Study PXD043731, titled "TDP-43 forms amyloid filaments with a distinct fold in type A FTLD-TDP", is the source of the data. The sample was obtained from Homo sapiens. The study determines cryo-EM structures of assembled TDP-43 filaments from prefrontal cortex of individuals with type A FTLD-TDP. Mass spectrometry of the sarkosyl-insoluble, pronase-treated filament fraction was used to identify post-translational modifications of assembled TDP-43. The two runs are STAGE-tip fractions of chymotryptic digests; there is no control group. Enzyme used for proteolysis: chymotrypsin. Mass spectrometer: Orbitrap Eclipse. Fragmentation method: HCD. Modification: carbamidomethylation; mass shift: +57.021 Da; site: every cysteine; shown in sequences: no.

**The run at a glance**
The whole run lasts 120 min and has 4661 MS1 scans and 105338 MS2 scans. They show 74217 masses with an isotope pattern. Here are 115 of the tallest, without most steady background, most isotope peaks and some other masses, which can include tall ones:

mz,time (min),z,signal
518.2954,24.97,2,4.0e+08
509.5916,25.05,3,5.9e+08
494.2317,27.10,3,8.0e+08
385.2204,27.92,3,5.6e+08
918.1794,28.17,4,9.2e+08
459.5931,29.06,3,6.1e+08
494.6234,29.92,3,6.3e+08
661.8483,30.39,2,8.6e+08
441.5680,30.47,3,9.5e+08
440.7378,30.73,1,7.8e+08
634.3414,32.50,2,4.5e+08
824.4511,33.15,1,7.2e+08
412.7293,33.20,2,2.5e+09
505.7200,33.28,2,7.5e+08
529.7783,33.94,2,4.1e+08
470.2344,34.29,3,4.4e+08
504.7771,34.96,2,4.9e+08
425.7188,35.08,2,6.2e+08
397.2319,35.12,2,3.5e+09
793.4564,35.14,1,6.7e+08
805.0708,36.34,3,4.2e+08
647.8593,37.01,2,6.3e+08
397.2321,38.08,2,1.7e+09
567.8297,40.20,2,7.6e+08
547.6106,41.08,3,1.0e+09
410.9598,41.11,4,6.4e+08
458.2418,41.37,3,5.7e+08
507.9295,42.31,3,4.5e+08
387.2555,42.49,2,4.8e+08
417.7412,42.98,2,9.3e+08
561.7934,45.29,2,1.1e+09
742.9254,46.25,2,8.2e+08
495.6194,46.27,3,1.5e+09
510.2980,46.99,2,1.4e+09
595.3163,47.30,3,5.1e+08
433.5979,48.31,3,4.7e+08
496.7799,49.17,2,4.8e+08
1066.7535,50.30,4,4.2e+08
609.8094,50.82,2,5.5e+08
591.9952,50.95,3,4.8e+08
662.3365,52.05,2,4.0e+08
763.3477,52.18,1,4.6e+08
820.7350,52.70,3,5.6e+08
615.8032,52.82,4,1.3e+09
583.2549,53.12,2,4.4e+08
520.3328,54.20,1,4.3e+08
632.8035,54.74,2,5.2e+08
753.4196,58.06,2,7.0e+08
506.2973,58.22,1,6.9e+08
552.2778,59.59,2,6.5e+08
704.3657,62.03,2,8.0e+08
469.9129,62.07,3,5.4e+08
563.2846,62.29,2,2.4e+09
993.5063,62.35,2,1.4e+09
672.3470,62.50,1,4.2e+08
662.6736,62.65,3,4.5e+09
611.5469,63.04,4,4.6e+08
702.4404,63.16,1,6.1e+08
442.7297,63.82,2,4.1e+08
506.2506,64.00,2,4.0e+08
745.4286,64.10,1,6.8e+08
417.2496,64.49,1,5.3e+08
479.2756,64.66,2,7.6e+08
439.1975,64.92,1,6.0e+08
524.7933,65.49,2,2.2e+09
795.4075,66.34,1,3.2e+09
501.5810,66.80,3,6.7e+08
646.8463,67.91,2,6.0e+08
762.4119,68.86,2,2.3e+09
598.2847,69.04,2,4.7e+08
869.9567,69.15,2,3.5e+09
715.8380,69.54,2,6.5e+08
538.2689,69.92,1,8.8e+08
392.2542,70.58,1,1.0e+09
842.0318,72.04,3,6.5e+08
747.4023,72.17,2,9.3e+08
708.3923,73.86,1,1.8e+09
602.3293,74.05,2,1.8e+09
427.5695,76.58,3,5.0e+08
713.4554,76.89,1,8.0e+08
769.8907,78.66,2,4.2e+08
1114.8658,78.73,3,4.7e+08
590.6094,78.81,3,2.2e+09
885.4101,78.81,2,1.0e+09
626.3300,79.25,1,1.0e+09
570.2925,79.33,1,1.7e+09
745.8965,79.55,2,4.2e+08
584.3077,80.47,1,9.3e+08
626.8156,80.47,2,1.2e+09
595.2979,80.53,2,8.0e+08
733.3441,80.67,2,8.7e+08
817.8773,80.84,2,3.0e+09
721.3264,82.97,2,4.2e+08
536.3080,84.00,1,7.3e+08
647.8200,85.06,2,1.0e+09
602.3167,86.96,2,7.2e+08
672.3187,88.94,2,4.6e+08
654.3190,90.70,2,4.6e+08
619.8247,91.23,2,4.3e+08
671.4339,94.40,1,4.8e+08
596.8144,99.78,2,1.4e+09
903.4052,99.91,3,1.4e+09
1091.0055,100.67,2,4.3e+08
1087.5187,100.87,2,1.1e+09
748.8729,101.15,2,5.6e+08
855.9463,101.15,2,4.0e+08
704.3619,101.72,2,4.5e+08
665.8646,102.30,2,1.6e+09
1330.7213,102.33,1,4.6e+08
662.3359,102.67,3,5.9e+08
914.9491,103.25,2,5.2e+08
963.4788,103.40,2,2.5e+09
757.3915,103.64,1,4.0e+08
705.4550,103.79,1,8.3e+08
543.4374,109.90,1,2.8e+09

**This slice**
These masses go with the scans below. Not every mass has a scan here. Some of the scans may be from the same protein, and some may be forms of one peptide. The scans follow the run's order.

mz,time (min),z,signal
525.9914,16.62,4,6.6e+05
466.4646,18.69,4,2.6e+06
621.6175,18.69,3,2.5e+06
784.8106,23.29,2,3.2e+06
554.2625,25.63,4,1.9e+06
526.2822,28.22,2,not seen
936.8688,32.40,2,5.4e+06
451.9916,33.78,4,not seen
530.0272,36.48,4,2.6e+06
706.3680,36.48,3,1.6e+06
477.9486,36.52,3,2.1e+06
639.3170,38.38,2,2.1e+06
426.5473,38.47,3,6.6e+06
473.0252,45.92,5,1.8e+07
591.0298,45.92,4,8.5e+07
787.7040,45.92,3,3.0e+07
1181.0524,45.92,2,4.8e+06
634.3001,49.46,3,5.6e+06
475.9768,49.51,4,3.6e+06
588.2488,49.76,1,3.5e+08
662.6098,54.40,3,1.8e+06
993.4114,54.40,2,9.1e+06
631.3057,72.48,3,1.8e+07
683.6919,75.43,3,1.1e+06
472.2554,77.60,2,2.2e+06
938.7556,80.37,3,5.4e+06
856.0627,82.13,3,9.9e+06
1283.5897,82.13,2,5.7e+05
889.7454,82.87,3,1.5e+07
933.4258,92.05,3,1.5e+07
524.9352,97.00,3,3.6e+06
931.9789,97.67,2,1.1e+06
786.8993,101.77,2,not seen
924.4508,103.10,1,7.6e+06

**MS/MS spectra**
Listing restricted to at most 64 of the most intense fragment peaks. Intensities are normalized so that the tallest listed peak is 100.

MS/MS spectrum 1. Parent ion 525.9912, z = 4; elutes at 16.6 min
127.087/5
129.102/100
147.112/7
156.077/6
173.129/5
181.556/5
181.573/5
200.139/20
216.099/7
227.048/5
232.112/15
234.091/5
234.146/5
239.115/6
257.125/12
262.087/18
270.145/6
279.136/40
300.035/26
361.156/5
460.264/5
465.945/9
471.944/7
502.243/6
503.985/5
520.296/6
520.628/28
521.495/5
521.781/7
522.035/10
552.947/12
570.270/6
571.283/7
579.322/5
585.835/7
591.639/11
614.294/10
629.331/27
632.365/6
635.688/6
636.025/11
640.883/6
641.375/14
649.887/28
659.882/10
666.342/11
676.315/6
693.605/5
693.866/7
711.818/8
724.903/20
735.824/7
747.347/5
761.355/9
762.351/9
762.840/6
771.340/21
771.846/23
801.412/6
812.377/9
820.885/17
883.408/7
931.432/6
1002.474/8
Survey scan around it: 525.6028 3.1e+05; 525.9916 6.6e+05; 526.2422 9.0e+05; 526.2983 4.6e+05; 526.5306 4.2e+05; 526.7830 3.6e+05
Ions assigned: {"200.139": "b2", "239.115": "y2-H2O", "257.125": "y2", "521.495": "precursor-H2O⁴⁺", "570.270": "y10²⁺", "614.294": "b6-NH3", "735.824": "y13²⁺", "762.840": "y14-NH3²⁺", "771.340": "y14²⁺", "771.846": "y14²⁺ M+1", "812.377": "y15-NH3²⁺", "820.885": "y15²⁺", "931.432": "y8", "1002.474": "y9"}
Possible sequences:
  AKTCVADESHAGCEKSLHT, 90%
From: Albumin (ALB, P02769, Bos taurus), a common contaminant

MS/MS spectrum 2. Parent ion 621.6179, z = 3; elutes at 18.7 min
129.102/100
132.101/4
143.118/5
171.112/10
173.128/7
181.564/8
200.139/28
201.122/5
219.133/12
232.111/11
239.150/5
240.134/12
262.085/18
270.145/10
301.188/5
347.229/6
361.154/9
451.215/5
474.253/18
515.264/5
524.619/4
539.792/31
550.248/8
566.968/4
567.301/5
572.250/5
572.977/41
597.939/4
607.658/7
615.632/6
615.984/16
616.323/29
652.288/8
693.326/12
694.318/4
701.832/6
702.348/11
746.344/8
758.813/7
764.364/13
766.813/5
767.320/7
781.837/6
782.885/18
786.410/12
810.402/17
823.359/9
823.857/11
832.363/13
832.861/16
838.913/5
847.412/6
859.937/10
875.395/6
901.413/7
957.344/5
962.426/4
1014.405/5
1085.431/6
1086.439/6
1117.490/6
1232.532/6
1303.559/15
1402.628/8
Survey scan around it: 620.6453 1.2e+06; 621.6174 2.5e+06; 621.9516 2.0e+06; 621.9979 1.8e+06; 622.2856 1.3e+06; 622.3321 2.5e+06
Relative to scan 1, the neutral mass is about 238.10 Da lighter. The peaks in common include that scan's b2. Shifted by that mass, divided by the ion's charge: that scan's y8 to 693.326 (y6 here), y9 to 764.364 (y7 here), y10²⁺ to 451.215 (y8²⁺ here), y14²⁺ to 652.288 (y12²⁺ here).
Ions assigned: {"132.101": "y1", "200.139": "b2", "201.122": "y2-H2O", "219.133": "y2", "301.188": "b3", "347.229": "y3", "361.154": "int. TCV", "451.215": "y8²⁺", "550.248": "b10²⁺", "597.939": "y16³⁺", "652.288": "y12²⁺", "693.326": "y6", "746.344": "b7", "758.813": "b14²⁺", "764.364": "y7", "781.837": "y14²⁺", "823.359": "y15-H2O²⁺", "823.857": "y15-NH3²⁺", "832.363": "y15²⁺", "832.861": "y15²⁺ M+1", "875.395": "b8", "901.413": "y8", "962.426": "b9", "1117.490": "y10", "1232.532": "y11", "1303.559": "y12", "1402.628": "y13"}
Possible sequences:
  AKTCVADESHAGCEKSL, 99%
From: Albumin (ALB, P02769, Bos taurus), a common contaminant

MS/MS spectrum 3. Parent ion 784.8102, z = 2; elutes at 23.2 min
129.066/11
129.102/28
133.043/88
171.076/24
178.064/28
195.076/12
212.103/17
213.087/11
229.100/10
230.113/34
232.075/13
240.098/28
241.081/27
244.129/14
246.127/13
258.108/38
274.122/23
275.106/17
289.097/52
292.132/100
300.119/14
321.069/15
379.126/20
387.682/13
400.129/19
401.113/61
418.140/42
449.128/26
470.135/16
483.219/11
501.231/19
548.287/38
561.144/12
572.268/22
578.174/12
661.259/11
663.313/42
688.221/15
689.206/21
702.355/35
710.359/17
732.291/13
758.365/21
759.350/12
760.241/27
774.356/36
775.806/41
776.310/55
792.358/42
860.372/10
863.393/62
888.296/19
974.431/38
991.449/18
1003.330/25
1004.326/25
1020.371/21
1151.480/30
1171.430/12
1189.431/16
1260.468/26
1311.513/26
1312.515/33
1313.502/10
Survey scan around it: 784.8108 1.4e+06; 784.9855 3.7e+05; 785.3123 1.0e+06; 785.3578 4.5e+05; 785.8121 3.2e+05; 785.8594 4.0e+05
Ions assigned: {"129.066": "int. GA", "133.043": "imm. C(cam)", "230.113": "a2", "232.075": "int. AC", "240.098": "b2-H2O", "241.081": "b2-NH3", "244.129": "int. DK", "258.108": "b2", "274.122": "y2-H2O", "289.097": "int. CQ", "292.132": "y2", "321.069": "int. CC", "400.129": "b3-H2O", "401.113": "b3-NH3", "418.140": "b3", "449.128": "int. CCQ", "548.287": "y5", "561.144": "b4-NH3", "578.174": "b4", "663.313": "y6", "688.221": "b5-H2O", "689.206": "b5-NH3", "760.241": "b6-NH3", "775.806": "precursor-H2O²⁺", "776.310": "precursor-H2O²⁺ M+1", "792.358": "y7", "863.393": "y8", "888.296": "b7-H2O", "974.431": "y9-NH3", "991.449": "y9", "1003.330": "b8-H2O", "1004.326": "b8-H2O M+1", "1151.480": "y10", "1189.431": "b10-NH3", "1260.468": "b11-NH3", "1311.513": "y11", "1312.515": "y11 M+1"}
Possible sequences:
  QECCQAEDKGACL, 99%
From: Albumin (ALB, P02769, Bos taurus), a common contaminant

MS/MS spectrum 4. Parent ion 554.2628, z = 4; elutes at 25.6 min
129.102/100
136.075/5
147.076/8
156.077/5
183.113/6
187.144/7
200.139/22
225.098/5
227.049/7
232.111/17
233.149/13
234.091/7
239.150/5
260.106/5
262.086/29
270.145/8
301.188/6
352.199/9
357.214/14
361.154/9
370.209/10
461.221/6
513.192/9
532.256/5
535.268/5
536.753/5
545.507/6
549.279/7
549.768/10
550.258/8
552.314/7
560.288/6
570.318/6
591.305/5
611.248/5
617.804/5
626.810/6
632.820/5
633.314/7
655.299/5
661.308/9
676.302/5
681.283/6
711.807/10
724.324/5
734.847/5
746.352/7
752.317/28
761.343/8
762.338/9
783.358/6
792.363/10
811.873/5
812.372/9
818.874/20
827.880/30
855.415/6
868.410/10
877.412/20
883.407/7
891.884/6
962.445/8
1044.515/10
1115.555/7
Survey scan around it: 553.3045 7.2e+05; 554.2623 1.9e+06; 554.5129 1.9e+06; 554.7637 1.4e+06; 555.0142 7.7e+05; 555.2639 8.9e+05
Against scan 1, the neutral mass is about 113.09 Da heavier. Shared peaks include scan 1's b2. Shifted by that mass, divided by the ion's charge: that scan's y2 to 370.209 (y3 here), y8 to 1044.515 (y9 here), y9 to 1115.555 (y10 here), y10²⁺ to 626.810 (y11²⁺ here), y13²⁺ to 792.363 (y14²⁺ here).
Ions assigned: {"183.113": "b2-NH3", "200.139": "b2", "233.149": "y2", "301.188": "b3", "352.199": "y3-H2O", "361.154": "int. TCV", "370.209": "y3", "461.221": "b4", "549.279": "y10-H2O²⁺", "552.314": "y5-H2O", "560.288": "b5", "617.804": "y11-H2O²⁺", "626.810": "y11²⁺", "661.308": "b18³⁺", "734.847": "y13²⁺", "746.352": "b7", "783.358": "y14-H2O²⁺", "792.363": "y14²⁺", "818.874": "y15-H2O²⁺", "827.880": "y15²⁺", "868.410": "y16-H2O²⁺", "877.412": "y16²⁺", "1044.515": "y9", "1115.555": "y10"}
Possible sequences:
  AKTCVADESHAGCEKSLHTL, 99%
From: Albumin (ALB, P02769, Bos taurus), a common contaminant

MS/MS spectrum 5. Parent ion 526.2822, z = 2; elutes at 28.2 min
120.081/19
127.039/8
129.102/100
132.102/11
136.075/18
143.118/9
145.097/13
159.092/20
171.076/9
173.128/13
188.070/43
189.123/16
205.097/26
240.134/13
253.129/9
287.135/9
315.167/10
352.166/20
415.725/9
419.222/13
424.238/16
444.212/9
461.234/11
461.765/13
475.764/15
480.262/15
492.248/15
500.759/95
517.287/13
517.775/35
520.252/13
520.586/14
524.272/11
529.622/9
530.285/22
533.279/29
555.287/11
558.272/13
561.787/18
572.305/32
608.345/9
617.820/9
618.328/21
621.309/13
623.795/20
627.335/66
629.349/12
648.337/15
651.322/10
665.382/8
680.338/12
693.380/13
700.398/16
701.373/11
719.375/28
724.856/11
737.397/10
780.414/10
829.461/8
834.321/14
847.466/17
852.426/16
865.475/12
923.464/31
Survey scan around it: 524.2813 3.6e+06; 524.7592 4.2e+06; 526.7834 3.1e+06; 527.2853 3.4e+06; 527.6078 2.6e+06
Ions assigned: {"120.081": "imm. F", "159.092": "imm. W", "205.097": "y1", "315.167": "b3", "352.166": "y2", "415.725": "b7-NH3²⁺", "424.238": "b7²⁺", "444.212": "b4", "480.262": "y3", "517.775": "precursor-NH3²⁺", "572.305": "b5", "700.398": "b6", "737.397": "y5", "829.461": "b7-H2O", "847.466": "b7", "852.426": "y6", "923.464": "y7"}
Possible sequences:
  KADEKKFW, 99%
From: Albumin (ALB, P02769, Bos taurus), a common contaminant

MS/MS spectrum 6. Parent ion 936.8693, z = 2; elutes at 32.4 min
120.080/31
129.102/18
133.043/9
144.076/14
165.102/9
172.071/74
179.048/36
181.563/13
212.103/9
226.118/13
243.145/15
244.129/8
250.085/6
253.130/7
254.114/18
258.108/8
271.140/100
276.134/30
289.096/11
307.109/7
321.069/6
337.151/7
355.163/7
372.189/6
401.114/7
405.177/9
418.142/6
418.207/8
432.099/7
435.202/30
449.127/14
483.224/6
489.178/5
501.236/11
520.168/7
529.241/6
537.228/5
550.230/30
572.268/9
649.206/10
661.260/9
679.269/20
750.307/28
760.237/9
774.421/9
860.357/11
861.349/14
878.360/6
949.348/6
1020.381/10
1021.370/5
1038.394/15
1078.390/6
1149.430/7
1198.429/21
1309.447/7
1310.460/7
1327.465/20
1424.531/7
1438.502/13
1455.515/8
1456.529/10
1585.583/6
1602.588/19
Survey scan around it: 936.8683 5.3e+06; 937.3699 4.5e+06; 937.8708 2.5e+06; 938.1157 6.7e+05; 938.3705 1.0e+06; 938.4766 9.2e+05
Ions assigned: {"120.080": "imm. F", "133.043": "imm. C(cam)", "144.076": "a2", "172.071": "b2", "179.048": "y1", "243.145": "a3", "244.129": "int. DK", "250.085": "y2", "253.130": "b3-H2O", "254.114": "b3-NH3", "258.108": "int. QE", "271.140": "b3", "276.134": "int. FQ", "289.096": "y3-H2O", "307.109": "y3", "321.069": "int. CC", "372.189": "int. DKGA", "405.177": "int. FQE", "418.207": "b4", "435.202": "y4", "449.127": "int. CCQ", "489.178": "int. CQAE", "529.241": "b5-NH3", "550.230": "y5", "661.260": "y6-H2O", "679.269": "y6", "750.307": "y7", "860.357": "y8-H2O", "861.349": "y8-NH3", "878.360": "y8", "1020.381": "y9-H2O", "1021.370": "y9-NH3", "1038.394": "y9", "1198.429": "y10", "1309.447": "y11-H2O", "1310.460": "y11-H2O M+1", "1327.465": "y11", "1438.502": "y12-NH3", "1455.515": "y12", "1456.529": "y12 M+1", "1585.583": "y13-NH3", "1602.588": "y13"}
Possible sequences:
  NGVFQECCQAEDKGAC, 99%
From: Albumin (ALB, P02769, Bos taurus), a common contaminant

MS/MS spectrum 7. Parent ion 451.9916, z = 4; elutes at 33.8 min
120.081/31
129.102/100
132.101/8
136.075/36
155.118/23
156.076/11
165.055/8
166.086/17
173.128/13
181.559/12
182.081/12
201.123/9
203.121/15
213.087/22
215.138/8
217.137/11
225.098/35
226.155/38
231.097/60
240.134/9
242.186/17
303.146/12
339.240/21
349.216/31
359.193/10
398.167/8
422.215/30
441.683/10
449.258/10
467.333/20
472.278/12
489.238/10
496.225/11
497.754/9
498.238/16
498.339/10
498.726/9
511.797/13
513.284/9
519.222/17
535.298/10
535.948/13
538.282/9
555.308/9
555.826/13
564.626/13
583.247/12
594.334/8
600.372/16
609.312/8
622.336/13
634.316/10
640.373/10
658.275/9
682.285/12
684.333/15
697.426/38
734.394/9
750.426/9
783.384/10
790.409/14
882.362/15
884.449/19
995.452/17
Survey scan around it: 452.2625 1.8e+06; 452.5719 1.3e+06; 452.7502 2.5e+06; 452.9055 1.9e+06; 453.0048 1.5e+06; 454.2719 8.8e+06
Ions assigned: {"173.128": "a2", "201.123": "b2", "213.087": "y2-H2O", "231.097": "y2", "339.240": "int. LPK", "349.216": "y6²⁺", "359.193": "y3", "467.333": "int. PKLK", "472.278": "y4", "511.797": "y9²⁺", "564.626": "y15³⁺", "600.372": "y5", "697.426": "y6", "734.394": "y13²⁺", "995.452": "b9"}
Possible sequences:
  LSHKDDSPDLPKLKPD, 99%
From: Albumin (ALB, P02769, Bos taurus), a common contaminant

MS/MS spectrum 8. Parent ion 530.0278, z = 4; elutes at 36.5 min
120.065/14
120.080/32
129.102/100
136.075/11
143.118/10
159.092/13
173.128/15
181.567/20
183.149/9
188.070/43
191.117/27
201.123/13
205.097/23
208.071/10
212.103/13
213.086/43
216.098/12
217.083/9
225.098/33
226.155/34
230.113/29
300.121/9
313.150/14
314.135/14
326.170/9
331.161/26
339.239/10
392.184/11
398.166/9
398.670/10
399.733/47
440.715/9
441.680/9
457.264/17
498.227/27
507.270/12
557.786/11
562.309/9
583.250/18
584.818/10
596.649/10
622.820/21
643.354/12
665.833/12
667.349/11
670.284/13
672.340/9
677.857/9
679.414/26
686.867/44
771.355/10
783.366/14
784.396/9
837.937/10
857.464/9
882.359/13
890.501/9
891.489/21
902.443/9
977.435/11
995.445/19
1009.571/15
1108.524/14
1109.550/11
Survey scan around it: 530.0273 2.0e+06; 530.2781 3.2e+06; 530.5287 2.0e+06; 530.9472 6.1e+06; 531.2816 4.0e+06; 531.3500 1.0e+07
Against scan 7, this peptide measures about 312.14 Da heavier. Shared peaks include scan 7's b2 and b9. Shifted by that mass: scan 7's y6 to 1009.571 (y9 here).
Ions assigned: {"120.065": "y1", "173.128": "a2", "201.123": "b2", "216.098": "y2-H2O", "217.083": "y2-NH3", "300.121": "int. DSP", "313.150": "y3-H2O", "314.135": "y3-NH3", "326.170": "int. PDL", "331.161": "y3", "339.239": "int. LPK", "392.184": "b7²⁺", "440.715": "b8²⁺", "498.227": "b9²⁺", "667.349": "b12²⁺", "679.414": "int. PKLKPD", "783.366": "b7", "977.435": "b9-H2O", "995.445": "b9", "1009.571": "y9", "1108.524": "b10"}
Possible sequences:
  LSHKDDSPDLPKLKPDPNT, 90%
From: Albumin (ALB, P02769, Bos taurus), a common contaminant

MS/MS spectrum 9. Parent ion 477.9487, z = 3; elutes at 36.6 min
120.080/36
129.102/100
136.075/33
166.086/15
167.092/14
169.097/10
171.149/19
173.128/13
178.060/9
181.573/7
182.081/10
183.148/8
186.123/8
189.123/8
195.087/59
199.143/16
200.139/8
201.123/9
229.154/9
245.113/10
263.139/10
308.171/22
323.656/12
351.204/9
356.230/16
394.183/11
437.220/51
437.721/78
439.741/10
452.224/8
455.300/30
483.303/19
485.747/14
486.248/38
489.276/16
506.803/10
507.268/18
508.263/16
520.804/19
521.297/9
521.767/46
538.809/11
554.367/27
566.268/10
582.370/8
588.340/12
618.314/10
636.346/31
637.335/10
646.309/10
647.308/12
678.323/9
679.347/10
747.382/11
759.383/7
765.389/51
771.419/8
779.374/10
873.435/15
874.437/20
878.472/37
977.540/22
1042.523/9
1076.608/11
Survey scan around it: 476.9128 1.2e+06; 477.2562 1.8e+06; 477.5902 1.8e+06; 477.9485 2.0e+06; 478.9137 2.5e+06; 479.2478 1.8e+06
Ions assigned: {"120.080": "b3-H2O²⁺", "166.086": "y1", "356.230": "b4", "439.741": "y7²⁺", "455.300": "b5", "489.276": "y8²⁺", "538.809": "y9²⁺", "554.367": "b6", "588.340": "y10²⁺", "636.346": "y5", "747.382": "y6-H2O", "765.389": "y6", "878.472": "y7", "977.540": "y8", "1076.608": "y9"}
Possible sequences:
  GAKVVVIEKRDAF, 98%
From: [F-actin]-monooxygenase MICAL3 (MICAL3, Q7RTP6)

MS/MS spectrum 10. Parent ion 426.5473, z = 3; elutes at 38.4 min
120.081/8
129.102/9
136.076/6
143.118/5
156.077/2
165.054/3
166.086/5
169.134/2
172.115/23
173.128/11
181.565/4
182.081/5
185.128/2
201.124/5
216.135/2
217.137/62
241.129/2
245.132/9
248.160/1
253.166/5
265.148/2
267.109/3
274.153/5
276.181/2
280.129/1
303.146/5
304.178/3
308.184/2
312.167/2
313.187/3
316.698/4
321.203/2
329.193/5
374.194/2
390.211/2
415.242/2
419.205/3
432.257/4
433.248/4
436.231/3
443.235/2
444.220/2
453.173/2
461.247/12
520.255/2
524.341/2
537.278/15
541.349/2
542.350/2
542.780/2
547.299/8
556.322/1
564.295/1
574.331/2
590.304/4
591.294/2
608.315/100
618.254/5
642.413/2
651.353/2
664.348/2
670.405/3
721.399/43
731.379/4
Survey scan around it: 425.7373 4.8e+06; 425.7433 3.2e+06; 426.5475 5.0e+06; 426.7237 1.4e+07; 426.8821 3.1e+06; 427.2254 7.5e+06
Ions assigned: {"120.081": "imm. F", "166.086": "y1", "265.148": "b4-H2O²⁺", "274.153": "b4²⁺", "276.181": "a2", "303.146": "y2", "304.178": "b2", "415.242": "b3-NH3", "547.299": "b4", "618.254": "y5"}
Possible sequences:
  RFKDLGEEHF, 85%
  something else, 15%
From: Albumin (ALB, P02769, Bos taurus), a common contaminant

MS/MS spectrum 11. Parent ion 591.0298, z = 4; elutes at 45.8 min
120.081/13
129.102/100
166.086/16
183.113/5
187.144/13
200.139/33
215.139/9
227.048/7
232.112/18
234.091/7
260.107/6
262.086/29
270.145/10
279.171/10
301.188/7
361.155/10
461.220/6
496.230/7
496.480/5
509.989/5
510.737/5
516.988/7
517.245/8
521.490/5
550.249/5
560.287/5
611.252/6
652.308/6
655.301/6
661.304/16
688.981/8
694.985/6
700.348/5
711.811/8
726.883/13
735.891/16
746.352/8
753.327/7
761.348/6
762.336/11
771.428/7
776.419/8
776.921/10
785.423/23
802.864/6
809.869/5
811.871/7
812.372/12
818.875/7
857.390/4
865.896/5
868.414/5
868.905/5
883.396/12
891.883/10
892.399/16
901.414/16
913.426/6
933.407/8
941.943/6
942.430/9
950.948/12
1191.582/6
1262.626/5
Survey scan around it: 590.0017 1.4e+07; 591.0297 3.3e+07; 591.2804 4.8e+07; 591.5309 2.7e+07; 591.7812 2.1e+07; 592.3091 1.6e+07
Relative to scan 4, this peptide measures about 147.07 Da heavier. Recurring here: that scan's b2, b3, b4, b5, b7 and b18³⁺. Moved by the same mass, divided by the ion's charge: that scan's y9 to 1191.582 (y10 here), y10 to 1262.626 (y11 here), y11²⁺ to 700.348 (y12²⁺ here), y14²⁺ to 865.896 (y15²⁺ here), y15²⁺ to 901.414 (y16²⁺ here).
Ions assigned: {"120.081": "imm. F", "166.086": "y1", "183.113": "b2-NH3", "200.139": "b2", "279.171": "y2", "301.188": "b3", "361.155": "int. TCV", "461.220": "b4", "550.249": "b10²⁺", "560.287": "b5", "661.304": "b18³⁺", "694.985": "b19³⁺", "700.348": "y12²⁺", "746.352": "b7", "857.390": "b8-H2O", "865.896": "y15²⁺", "892.399": "y16-H2O²⁺", "901.414": "y16²⁺", "941.943": "y17-H2O²⁺", "942.430": "y17-NH3²⁺", "950.948": "y17²⁺", "1191.582": "y10", "1262.626": "y11"}
Possible sequences:
  AKTCVADESHAGCEKSLHTLF, 99%
From: Albumin (ALB, P02769, Bos taurus), a common contaminant

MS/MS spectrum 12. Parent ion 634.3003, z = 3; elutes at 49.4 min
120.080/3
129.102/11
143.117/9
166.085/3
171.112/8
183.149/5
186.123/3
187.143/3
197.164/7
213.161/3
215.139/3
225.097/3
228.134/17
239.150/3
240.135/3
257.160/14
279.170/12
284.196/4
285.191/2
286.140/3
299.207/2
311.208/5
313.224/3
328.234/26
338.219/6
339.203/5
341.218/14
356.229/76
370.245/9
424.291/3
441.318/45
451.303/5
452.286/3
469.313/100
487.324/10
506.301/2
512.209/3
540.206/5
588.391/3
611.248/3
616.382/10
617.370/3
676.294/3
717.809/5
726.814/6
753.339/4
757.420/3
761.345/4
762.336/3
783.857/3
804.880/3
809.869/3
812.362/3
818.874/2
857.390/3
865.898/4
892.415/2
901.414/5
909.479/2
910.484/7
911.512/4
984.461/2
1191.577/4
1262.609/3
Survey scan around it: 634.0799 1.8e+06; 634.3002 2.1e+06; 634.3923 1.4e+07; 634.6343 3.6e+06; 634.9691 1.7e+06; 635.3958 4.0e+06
Relative to scan 11, the neutral mass is about 460.21 Da lighter. Recurring here: that scan's y1, y2, y10, y11, y15²⁺ and y16²⁺. Moved by the same mass: that scan's b7 to 286.140 (b3 here).
Ions assigned: {"120.080": "imm. F", "143.117": "a2", "166.085": "y1", "171.112": "b2", "279.170": "y2", "286.140": "b3", "761.345": "b14²⁺", "857.390": "y15-NH3²⁺", "865.898": "y15²⁺", "892.415": "y16-H2O²⁺", "901.414": "y16²⁺", "1191.577": "y10", "1262.609": "y11"}
Possible sequences:
  VADESHAGCEKSLHTLF, 90%
From: Albumin (ALB, P02769, Bos taurus), a common contaminant

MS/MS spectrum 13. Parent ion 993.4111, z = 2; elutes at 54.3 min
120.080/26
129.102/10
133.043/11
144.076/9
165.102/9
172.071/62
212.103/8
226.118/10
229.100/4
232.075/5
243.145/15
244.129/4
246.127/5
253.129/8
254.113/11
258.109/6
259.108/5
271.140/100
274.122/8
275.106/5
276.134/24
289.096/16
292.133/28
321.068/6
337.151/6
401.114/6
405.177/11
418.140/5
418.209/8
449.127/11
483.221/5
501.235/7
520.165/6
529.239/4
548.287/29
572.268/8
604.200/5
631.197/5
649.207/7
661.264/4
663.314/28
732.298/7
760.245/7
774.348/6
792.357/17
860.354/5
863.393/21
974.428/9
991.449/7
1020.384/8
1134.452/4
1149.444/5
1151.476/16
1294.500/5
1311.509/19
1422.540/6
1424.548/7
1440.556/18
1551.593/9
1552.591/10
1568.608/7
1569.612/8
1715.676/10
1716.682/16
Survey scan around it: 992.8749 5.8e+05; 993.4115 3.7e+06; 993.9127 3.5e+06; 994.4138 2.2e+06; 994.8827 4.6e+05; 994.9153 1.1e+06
Relative to scan 6, this peptide measures about 113.08 Da heavier. Shared peaks include that scan's b2, b3 and b4. Moved by the same mass: scan 6's y1 to 292.133 (y2 here), y4 to 548.287 (y5 here), y5 to 663.314 (y6 here), y6 to 792.357 (y7 here), y7 to 863.393 (y8 here).
Ions assigned: {"120.080": "imm. F", "133.043": "imm. C(cam)", "144.076": "a2", "172.071": "b2", "232.075": "int. AC", "243.145": "a3", "244.129": "int. DK", "253.129": "b3-H2O", "254.113": "b3-NH3", "258.109": "int. QE", "271.140": "b3", "274.122": "y2-H2O", "276.134": "int. FQ", "289.096": "int. CQ", "292.133": "y2", "321.068": "int. CC", "405.177": "int. FQE", "418.140": "int. QEC", "418.209": "b4", "449.127": "int. CCQ", "520.165": "int. CCQA", "529.239": "b5-NH3", "548.287": "y5", "663.314": "y6", "774.348": "y7-H2O", "792.357": "y7", "863.393": "y8", "974.428": "y9-NH3", "991.449": "y9", "1134.452": "y10-NH3", "1151.476": "y10", "1311.509": "y11", "1422.540": "y12-H2O", "1440.556": "y12", "1551.593": "y13-NH3", "1552.591": "y13-NH3 M+1", "1568.608": "y13", "1569.612": "y13 M+1", "1715.676": "y14", "1716.682": "y14 M+1"}
Possible sequences:
  NGVFQECCQAEDKGACL, 99%
From: Albumin (ALB, P02769, Bos taurus), a common contaminant

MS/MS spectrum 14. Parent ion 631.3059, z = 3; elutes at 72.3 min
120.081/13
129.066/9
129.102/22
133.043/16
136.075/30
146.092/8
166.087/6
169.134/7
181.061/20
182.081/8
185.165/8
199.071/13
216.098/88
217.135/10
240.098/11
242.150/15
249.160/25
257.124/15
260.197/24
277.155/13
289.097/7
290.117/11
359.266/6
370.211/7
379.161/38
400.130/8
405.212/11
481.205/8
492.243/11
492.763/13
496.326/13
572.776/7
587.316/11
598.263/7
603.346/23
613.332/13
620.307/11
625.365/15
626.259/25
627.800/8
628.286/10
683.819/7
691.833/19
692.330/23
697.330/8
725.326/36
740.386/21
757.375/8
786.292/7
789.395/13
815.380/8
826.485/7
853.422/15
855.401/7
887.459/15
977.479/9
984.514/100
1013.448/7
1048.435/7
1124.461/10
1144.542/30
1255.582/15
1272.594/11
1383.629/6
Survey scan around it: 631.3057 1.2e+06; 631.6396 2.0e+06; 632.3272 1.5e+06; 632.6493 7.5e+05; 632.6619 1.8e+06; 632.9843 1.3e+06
Ions assigned: {"120.081": "imm. F", "133.043": "imm. C(cam)", "136.075": "imm. Y", "199.071": "b2-NH3", "216.098": "b2", "242.150": "int. LQ", "249.160": "int. YL-CO", "257.124": "int. QQ", "260.197": "y2", "277.155": "int. YL", "289.097": "int. QC", "359.266": "y3", "370.211": "int. LQQ", "379.161": "b3", "405.212": "int. QYL", "481.205": "int. DEHV", "492.243": "b4", "492.763": "y8²⁺", "496.326": "y4", "572.776": "y9²⁺", "620.307": "b5", "625.365": "y5", "626.259": "int. PFDEH", "627.800": "y10-H2O²⁺", "628.286": "y10-NH3²⁺", "691.833": "y11-H2O²⁺", "692.330": "y11-NH3²⁺", "725.326": "int. PFDEHV", "740.386": "y6", "757.375": "y12²⁺", "887.459": "y7", "984.514": "y8", "1144.542": "y9", "1255.582": "y10-NH3", "1272.594": "y10", "1383.629": "y11-NH3"}
Possible sequences:
  SQYLQQCPFDEHVKL, 99%
From: Albumin (ALB, P02769, Bos taurus), a common contaminant

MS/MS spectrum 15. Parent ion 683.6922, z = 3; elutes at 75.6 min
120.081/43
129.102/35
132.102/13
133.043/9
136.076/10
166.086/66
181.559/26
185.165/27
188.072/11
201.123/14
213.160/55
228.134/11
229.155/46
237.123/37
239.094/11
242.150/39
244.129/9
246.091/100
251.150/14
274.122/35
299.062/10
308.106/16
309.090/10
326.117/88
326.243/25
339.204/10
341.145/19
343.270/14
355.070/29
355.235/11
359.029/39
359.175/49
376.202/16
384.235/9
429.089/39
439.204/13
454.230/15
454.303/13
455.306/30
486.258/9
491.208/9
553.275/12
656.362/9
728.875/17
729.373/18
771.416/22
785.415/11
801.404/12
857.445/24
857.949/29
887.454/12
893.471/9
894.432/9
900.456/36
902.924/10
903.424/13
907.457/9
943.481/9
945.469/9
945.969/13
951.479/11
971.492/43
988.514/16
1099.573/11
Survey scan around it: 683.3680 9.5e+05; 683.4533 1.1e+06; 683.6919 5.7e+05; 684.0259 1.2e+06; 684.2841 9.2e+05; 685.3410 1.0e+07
Ions assigned: {"120.081": "imm. F", "166.086": "y1", "228.134": "b2", "237.123": "y2", "244.129": "int. SGV", "384.235": "b3", "486.258": "int. KVEE", "728.875": "b13²⁺", "729.373": "b13²⁺ M+1", "771.416": "b7", "785.415": "b14²⁺", "857.445": "b16²⁺", "857.949": "b16²⁺ M+1", "900.456": "b8", "971.492": "b9", "1099.573": "b10"}
Possible sequences:
  INRNTTAEAKVEEISGVAF, 99%
From: [F-actin]-monooxygenase MICAL3 (MICAL3, Q7RTP6)

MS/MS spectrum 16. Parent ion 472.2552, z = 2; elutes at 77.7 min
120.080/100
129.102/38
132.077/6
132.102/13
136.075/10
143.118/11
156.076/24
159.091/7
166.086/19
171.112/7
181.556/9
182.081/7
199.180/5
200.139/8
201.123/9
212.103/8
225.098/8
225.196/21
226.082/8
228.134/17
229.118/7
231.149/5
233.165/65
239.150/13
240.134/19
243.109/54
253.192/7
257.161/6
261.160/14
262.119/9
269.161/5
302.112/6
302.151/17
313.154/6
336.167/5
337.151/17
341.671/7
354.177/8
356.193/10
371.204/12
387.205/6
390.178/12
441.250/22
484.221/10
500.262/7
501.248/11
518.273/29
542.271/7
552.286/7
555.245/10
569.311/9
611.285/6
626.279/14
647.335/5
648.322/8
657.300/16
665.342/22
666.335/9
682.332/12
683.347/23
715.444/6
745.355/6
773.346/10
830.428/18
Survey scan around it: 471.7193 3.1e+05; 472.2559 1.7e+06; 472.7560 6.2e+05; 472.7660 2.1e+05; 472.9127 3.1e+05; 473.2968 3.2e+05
Ions assigned: {"120.080": "imm. F", "166.086": "y1", "233.165": "a2", "261.160": "b2", "313.154": "y2", "371.204": "int. NQK", "390.178": "int. FNQ", "441.250": "y3", "518.273": "int. FNQK", "552.286": "y4-NH3", "569.311": "y4", "683.347": "y5", "830.428": "y6"}
Possible sequences:
  IFNQKFF, 99%
From: [F-actin]-monooxygenase MICAL3 (MICAL3, Q7RTP6) (or a close relative)

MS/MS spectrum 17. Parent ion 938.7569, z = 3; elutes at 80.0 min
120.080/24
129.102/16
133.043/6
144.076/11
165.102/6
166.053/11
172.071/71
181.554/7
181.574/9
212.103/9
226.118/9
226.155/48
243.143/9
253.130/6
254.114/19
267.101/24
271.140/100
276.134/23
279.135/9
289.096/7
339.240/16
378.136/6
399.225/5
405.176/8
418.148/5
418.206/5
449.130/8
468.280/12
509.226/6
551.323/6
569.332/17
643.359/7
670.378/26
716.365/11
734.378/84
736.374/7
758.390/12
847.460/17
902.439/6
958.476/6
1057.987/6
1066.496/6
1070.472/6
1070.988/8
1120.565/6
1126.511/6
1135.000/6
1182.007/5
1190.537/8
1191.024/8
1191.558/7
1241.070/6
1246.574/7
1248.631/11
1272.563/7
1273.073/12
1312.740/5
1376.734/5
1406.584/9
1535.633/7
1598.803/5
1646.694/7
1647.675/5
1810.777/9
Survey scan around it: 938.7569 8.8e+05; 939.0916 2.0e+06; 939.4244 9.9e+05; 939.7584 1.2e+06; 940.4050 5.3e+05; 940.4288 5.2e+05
Against scan 13, this peptide measures about 828.44 Da heavier. The peaks in common include scan 13's b2, b3 and b4. Moved by the same mass: that scan's y2 to 1120.565 (y9 here), y5 to 1376.734 (y12 here).
Ions assigned: {"120.080": "imm. F", "133.043": "imm. C(cam)", "144.076": "a2", "166.053": "y1", "172.071": "b2", "226.155": "int. PK", "243.143": "a3", "253.130": "b3-H2O", "254.114": "b3-NH3", "267.101": "y2", "271.140": "b3", "276.134": "int. FQ", "289.096": "int. CQ", "339.240": "int. LPK", "378.136": "y3-H2O", "405.176": "int. FQE", "418.206": "b4", "468.280": "int. PKIE", "509.226": "y4", "569.332": "int. PKIET", "670.378": "y6-CH4SO", "716.365": "y6-H2O", "734.378": "y6", "847.460": "y7", "1070.472": "y18²⁺", "1120.565": "y9", "1135.000": "y19²⁺", "1248.631": "y11", "1272.563": "y21²⁺", "1273.073": "y21²⁺ M+1", "1376.734": "y12"}
Possible sequences:
  NGVFQECCQAEDKGACLLPKIETM(+15.99), 99%
From: Albumin (ALB, P02769, Bos taurus), a common contaminant

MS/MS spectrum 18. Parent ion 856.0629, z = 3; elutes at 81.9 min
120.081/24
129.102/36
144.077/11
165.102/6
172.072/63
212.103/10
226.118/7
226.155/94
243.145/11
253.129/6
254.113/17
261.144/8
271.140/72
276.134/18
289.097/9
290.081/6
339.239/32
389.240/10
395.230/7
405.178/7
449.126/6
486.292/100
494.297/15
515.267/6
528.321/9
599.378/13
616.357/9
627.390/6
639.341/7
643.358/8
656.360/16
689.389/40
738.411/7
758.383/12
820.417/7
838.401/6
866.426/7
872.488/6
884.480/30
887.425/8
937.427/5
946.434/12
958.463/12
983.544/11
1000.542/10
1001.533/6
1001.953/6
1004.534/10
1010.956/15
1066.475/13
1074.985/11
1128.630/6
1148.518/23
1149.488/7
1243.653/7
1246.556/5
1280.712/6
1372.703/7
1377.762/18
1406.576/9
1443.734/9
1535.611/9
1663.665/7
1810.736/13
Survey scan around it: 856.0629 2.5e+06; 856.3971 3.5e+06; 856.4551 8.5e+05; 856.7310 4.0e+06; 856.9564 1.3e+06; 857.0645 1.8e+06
Against scan 13, this peptide measures about 580.36 Da heavier. Recurring here: scan 13's b2 and b3. Shifted by that mass: that scan's y2 to 872.488 (y7 here), y5 to 1128.630 (y10 here), y6 to 1243.653 (y11 here), y7 to 1372.703 (y12 here), y8 to 1443.734 (y13 here).
Ions assigned: {"120.081": "imm. F", "144.077": "a2", "172.072": "b2", "226.155": "int. PK", "243.145": "a3", "253.129": "b3-H2O", "254.113": "b3-NH3", "261.144": "y2", "271.140": "b3", "276.134": "int. FQ", "289.097": "int. CQ", "290.081": "int. EC", "339.239": "int. LPK", "389.240": "y3", "405.178": "int. FQE", "449.126": "int. CCQ", "486.292": "y4", "599.378": "y5", "866.426": "y15²⁺", "872.488": "y7", "937.427": "y16-H2O²⁺", "946.434": "y16²⁺", "1000.542": "y9", "1001.953": "y17-H2O²⁺", "1010.956": "y17²⁺", "1066.475": "y18-NH3²⁺", "1074.985": "y18²⁺", "1128.630": "y10", "1148.518": "y19²⁺", "1243.653": "y11", "1372.703": "y12", "1443.734": "y13"}
Possible sequences:
  NGVFQECCQAEDKGACLLPKIE, 99%
From: Albumin (ALB, P02769, Bos taurus), a common contaminant

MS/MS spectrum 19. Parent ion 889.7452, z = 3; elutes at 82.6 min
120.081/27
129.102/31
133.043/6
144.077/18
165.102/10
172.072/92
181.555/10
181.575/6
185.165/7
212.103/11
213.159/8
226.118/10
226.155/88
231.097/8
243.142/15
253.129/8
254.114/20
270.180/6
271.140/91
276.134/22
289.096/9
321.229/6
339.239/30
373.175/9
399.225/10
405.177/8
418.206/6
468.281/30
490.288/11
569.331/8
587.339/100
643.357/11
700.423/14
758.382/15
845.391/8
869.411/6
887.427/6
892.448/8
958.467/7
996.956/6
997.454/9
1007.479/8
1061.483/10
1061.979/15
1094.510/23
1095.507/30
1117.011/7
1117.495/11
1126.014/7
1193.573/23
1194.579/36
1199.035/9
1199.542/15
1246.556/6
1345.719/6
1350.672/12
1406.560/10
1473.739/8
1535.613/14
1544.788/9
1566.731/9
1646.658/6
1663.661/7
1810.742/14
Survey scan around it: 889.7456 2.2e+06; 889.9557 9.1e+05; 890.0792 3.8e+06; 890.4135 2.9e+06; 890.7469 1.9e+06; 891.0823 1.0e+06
Against scan 18, the neutral mass is about 101.05 Da heavier. The peaks in common include scan 18's b2 and b3. Shifted by that mass: that scan's y3 to 490.288 (y4 here), y4 to 587.339 (y5 here), y5 to 700.423 (y6 here), y12 to 1473.739 (y13 here), y13 to 1544.788 (y14 here).
Ions assigned: {"120.081": "imm. F", "133.043": "imm. C(cam)", "144.077": "a2", "172.072": "b2", "226.155": "int. PK", "231.097": "y2-H2O", "243.142": "a3", "253.129": "b3-H2O", "254.114": "b3-NH3", "271.140": "b3", "276.134": "int. FQ", "289.096": "int. CQ", "339.239": "int. LPK", "405.177": "int. FQE", "418.206": "b4", "468.281": "int. PKIE", "490.288": "y4", "569.331": "y5-H2O", "587.339": "y5", "700.423": "y6", "996.956": "y17²⁺", "997.454": "y17²⁺ M+1", "1061.483": "y18²⁺", "1061.979": "y18²⁺ M+1", "1117.011": "y19-NH3²⁺", "1199.035": "y20²⁺", "1199.542": "y20²⁺ M+1", "1473.739": "y13", "1544.788": "y14"}
Possible sequences:
  NGVFQECCQAEDKGACLLPKIET, 90%
From: Albumin (ALB, P02769, Bos taurus), a common contaminant

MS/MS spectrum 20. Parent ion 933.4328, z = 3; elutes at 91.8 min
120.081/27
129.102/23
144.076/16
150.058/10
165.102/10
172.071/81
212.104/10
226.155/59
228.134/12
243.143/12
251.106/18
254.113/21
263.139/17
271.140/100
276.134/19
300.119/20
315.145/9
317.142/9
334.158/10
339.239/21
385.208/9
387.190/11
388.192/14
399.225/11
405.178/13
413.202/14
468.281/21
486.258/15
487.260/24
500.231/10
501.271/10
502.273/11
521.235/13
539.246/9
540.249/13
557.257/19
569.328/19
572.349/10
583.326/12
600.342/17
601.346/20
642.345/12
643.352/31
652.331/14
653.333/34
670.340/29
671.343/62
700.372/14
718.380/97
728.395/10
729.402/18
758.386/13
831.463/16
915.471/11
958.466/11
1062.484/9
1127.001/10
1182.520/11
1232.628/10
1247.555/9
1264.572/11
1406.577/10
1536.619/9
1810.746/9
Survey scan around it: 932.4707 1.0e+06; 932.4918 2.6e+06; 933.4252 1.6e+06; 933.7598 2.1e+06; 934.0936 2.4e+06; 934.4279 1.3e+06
Against scan 17, the neutral mass is about 15.97 Da lighter. Recurring here: scan 17's b2 and b3. Shifted by that mass, divided by the ion's charge: that scan's y18²⁺ to 1062.484, y19²⁺ to 1127.001, y21²⁺ to 1264.572.
Ions assigned: {"120.081": "imm. F", "144.076": "a2", "150.058": "y1", "172.071": "b2", "243.143": "a3", "251.106": "y2", "254.113": "b3-NH3", "271.140": "b3", "339.239": "int. LPK", "405.178": "int. FQE", "468.281": "int. PKIE", "569.328": "int. PKIET", "700.372": "y6-H2O", "718.380": "y6", "831.463": "y7", "1062.484": "y18²⁺", "1127.001": "y19²⁺", "1182.520": "y20-NH3²⁺", "1232.628": "y11", "1264.572": "y21²⁺"}
Possible sequences:
  NGVFQECCQAEDKGACLLPKIETM, 90%
From: Albumin (ALB, P02769, Bos taurus), a common contaminant

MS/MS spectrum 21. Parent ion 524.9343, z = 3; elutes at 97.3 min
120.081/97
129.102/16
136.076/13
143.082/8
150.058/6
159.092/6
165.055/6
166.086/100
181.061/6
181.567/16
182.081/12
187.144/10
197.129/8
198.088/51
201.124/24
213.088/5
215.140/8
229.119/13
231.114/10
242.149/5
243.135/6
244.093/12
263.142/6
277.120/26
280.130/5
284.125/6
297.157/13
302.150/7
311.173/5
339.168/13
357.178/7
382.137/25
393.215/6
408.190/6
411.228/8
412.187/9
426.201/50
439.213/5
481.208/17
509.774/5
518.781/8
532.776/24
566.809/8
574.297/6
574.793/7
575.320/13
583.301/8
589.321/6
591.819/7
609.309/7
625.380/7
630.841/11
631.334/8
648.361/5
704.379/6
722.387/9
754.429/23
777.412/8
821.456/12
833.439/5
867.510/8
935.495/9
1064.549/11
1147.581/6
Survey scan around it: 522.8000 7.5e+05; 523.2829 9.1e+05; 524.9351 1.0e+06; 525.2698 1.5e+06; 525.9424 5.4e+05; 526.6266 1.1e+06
Ions assigned: {"120.081": "imm. F", "166.086": "y1", "187.144": "int. LT-CO", "197.129": "int. LT-H2O", "215.140": "int. LT", "243.135": "int. EL", "244.093": "int. NE", "277.120": "y2-H2O", "339.168": "int. NEL-H2O", "357.178": "int. NEL", "382.137": "b3", "411.228": "b7²⁺", "481.208": "b4", "532.776": "b9²⁺", "589.321": "b10²⁺", "609.309": "b5", "630.841": "b11-H2O²⁺", "631.334": "b11-NH3²⁺", "704.379": "b6-H2O", "722.387": "b6", "821.456": "b7", "935.495": "b8", "1064.549": "b9"}
Possible sequences:
  DEHVKLVNELTEF, 99%
From: Albumin (ALB, P02769, Bos taurus), a common contaminant

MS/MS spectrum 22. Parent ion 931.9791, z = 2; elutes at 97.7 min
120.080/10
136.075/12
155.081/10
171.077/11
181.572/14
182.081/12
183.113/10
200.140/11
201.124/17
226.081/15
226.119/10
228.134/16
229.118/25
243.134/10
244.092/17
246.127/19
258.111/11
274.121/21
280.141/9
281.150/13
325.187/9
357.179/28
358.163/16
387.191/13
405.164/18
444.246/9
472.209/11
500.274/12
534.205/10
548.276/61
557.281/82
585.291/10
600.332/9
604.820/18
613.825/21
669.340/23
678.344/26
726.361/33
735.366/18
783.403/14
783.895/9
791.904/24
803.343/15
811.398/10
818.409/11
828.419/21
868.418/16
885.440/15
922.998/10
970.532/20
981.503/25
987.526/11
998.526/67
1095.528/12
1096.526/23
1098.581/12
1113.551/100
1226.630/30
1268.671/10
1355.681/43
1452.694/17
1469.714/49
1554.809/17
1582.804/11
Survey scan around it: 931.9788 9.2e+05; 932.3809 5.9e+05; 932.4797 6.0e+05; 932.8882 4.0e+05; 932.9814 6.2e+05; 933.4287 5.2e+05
Ions assigned: {"136.075": "imm. Y", "182.081": "y1", "200.140": "int. NI-CO", "201.124": "int. ID-CO", "226.081": "int. EN-H2O", "228.134": "int. NI", "229.118": "int. ID", "243.134": "int. EL", "244.092": "int. EN", "258.111": "b2", "281.150": "y2", "357.179": "int. LEN", "358.163": "int. DLE", "548.276": "b10-H2O²⁺", "557.281": "b10²⁺", "604.820": "b11-H2O²⁺", "613.825": "b11²⁺", "669.340": "b12-H2O²⁺", "678.344": "b12²⁺", "726.361": "b13-H2O²⁺", "735.366": "b13²⁺", "783.403": "b14-NH3²⁺", "791.904": "b14²⁺", "811.398": "b7-NH3", "828.419": "b7", "868.418": "b8-NH3", "885.440": "b8", "970.532": "a9", "981.503": "b9-NH3", "998.526": "b9", "1095.528": "b10-H2O", "1096.526": "b10-NH3", "1113.551": "b10", "1226.630": "b11", "1355.681": "b12", "1452.694": "b13-NH3", "1469.714": "b13", "1554.809": "a14", "1582.804": "b14"}
Possible sequences:
  QELREATGIDLENIVY, 99%
From: [F-actin]-monooxygenase MICAL3 (MICAL3, Q7RTP6)

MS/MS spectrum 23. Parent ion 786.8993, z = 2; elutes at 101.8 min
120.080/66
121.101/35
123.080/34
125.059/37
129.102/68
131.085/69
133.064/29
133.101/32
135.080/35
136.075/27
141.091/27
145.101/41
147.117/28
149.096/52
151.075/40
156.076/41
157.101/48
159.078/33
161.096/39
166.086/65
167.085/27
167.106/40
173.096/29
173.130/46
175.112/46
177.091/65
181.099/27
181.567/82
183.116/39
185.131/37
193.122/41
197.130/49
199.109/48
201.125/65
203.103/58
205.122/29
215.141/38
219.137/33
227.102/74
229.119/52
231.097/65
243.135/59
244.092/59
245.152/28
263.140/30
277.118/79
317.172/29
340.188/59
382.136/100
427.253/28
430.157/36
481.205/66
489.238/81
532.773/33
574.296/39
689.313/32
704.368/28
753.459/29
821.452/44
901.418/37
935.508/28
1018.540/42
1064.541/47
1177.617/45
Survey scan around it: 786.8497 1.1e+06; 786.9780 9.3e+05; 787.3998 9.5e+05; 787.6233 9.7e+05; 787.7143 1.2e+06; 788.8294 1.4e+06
The same neutral mass as scan 21, in a different charge state, but 4 min later. Shared peaks include that scan's b3, b4, b7, b8, b9, b9²⁺ and y1.
Ions assigned: {"120.080": "imm. F", "166.086": "y1", "277.118": "y2-H2O", "382.136": "b3", "481.205": "b4", "532.773": "b9²⁺", "704.368": "b12²⁺", "821.452": "b7", "935.508": "b8", "1064.541": "b9", "1177.617": "b10"}
Possible sequences:
  DEHVKLVNELTEF, 99%
From: Albumin (ALB, P02769, Bos taurus), a common contaminant

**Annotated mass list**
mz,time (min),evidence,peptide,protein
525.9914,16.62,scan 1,AKTCVADESHAGCEKSLHT,"ALB of Bos taurus, a contaminant"
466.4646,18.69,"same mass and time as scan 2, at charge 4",AKTCVADESHAGCEKSL,"ALB of Bos taurus, a contaminant"
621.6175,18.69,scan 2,AKTCVADESHAGCEKSL,"ALB of Bos taurus, a contaminant"
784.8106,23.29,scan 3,QECCQAEDKGACL,"ALB of Bos taurus, a contaminant"
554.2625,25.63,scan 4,AKTCVADESHAGCEKSLHTL,"ALB of Bos taurus, a contaminant"
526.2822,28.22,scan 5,KADEKKFW,"ALB of Bos taurus, a contaminant"
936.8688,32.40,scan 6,NGVFQECCQAEDKGAC,"ALB of Bos taurus, a contaminant"
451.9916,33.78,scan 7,LSHKDDSPDLPKLKPD,"ALB of Bos taurus, a contaminant"
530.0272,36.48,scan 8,LSHKDDSPDLPKLKPDPNT,"ALB of Bos taurus, a contaminant"
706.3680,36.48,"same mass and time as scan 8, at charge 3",LSHKDDSPDLPKLKPDPNT,"ALB of Bos taurus, a contaminant"
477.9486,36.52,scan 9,GAKVVVIEKRDAF,MICAL3
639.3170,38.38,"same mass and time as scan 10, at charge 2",RFKDLGEEHF,"ALB of Bos taurus, a contaminant"
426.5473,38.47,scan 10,RFKDLGEEHF,"ALB of Bos taurus, a contaminant"
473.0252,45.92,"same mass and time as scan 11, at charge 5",AKTCVADESHAGCEKSLHTLF,"ALB of Bos taurus, a contaminant"
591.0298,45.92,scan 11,AKTCVADESHAGCEKSLHTLF,"ALB of Bos taurus, a contaminant"
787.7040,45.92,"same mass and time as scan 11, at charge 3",AKTCVADESHAGCEKSLHTLF,"ALB of Bos taurus, a contaminant"
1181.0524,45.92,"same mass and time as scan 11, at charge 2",AKTCVADESHAGCEKSLHTLF,"ALB of Bos taurus, a contaminant"
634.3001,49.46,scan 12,VADESHAGCEKSLHTLF,"ALB of Bos taurus, a contaminant"
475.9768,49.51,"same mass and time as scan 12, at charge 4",VADESHAGCEKSLHTLF,"ALB of Bos taurus, a contaminant"
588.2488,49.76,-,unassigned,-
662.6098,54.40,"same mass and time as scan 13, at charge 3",NGVFQECCQAEDKGACL,"ALB of Bos taurus, a contaminant"
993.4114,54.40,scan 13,NGVFQECCQAEDKGACL,"ALB of Bos taurus, a contaminant"
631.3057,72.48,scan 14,SQYLQQCPFDEHVKL,"ALB of Bos taurus, a contaminant"
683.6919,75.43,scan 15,INRNTTAEAKVEEISGVAF,MICAL3
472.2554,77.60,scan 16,IFNQKFF,MICAL3 (or a close relative)
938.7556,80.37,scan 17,NGVFQECCQAEDKGACLLPKIETM(+15.99),"ALB of Bos taurus, a contaminant"
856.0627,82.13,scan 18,NGVFQECCQAEDKGACLLPKIE,"ALB of Bos taurus, a contaminant"
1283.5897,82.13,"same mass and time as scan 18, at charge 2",NGVFQECCQAEDKGACLLPKIE,"ALB of Bos taurus, a contaminant"
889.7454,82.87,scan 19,NGVFQECCQAEDKGACLLPKIET,"ALB of Bos taurus, a contaminant"
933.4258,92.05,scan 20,NGVFQECCQAEDKGACLLPKIETM,"ALB of Bos taurus, a contaminant"
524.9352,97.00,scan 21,DEHVKLVNELTEF,"ALB of Bos taurus, a contaminant"
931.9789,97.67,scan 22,QELREATGIDLENIVY,MICAL3
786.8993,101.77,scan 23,DEHVKLVNELTEF,"ALB of Bos taurus, a contaminant"
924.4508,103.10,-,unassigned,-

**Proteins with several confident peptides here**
- Scans 1, 2, 3, 4, 5, 6, 7, 8, 10, 11, 12, 13, 14, 17, 18, 19, 20, 21 and 23: 17 peptides of Albumin (ALB, P02769, Bos taurus), a common contaminant. These scans cover residues 34-43, 52-94, 127-145, 151-158 and 185-208 of its 607 residues.
- Scans 9, 15, 16 and 22: 4 peptides of [F-actin]-monooxygenase MICAL3 (MICAL3, Q7RTP6). These scans cover residues 109-121 and 250-291 of its 2002 residues. 1 of the peptides could also come from a close relative.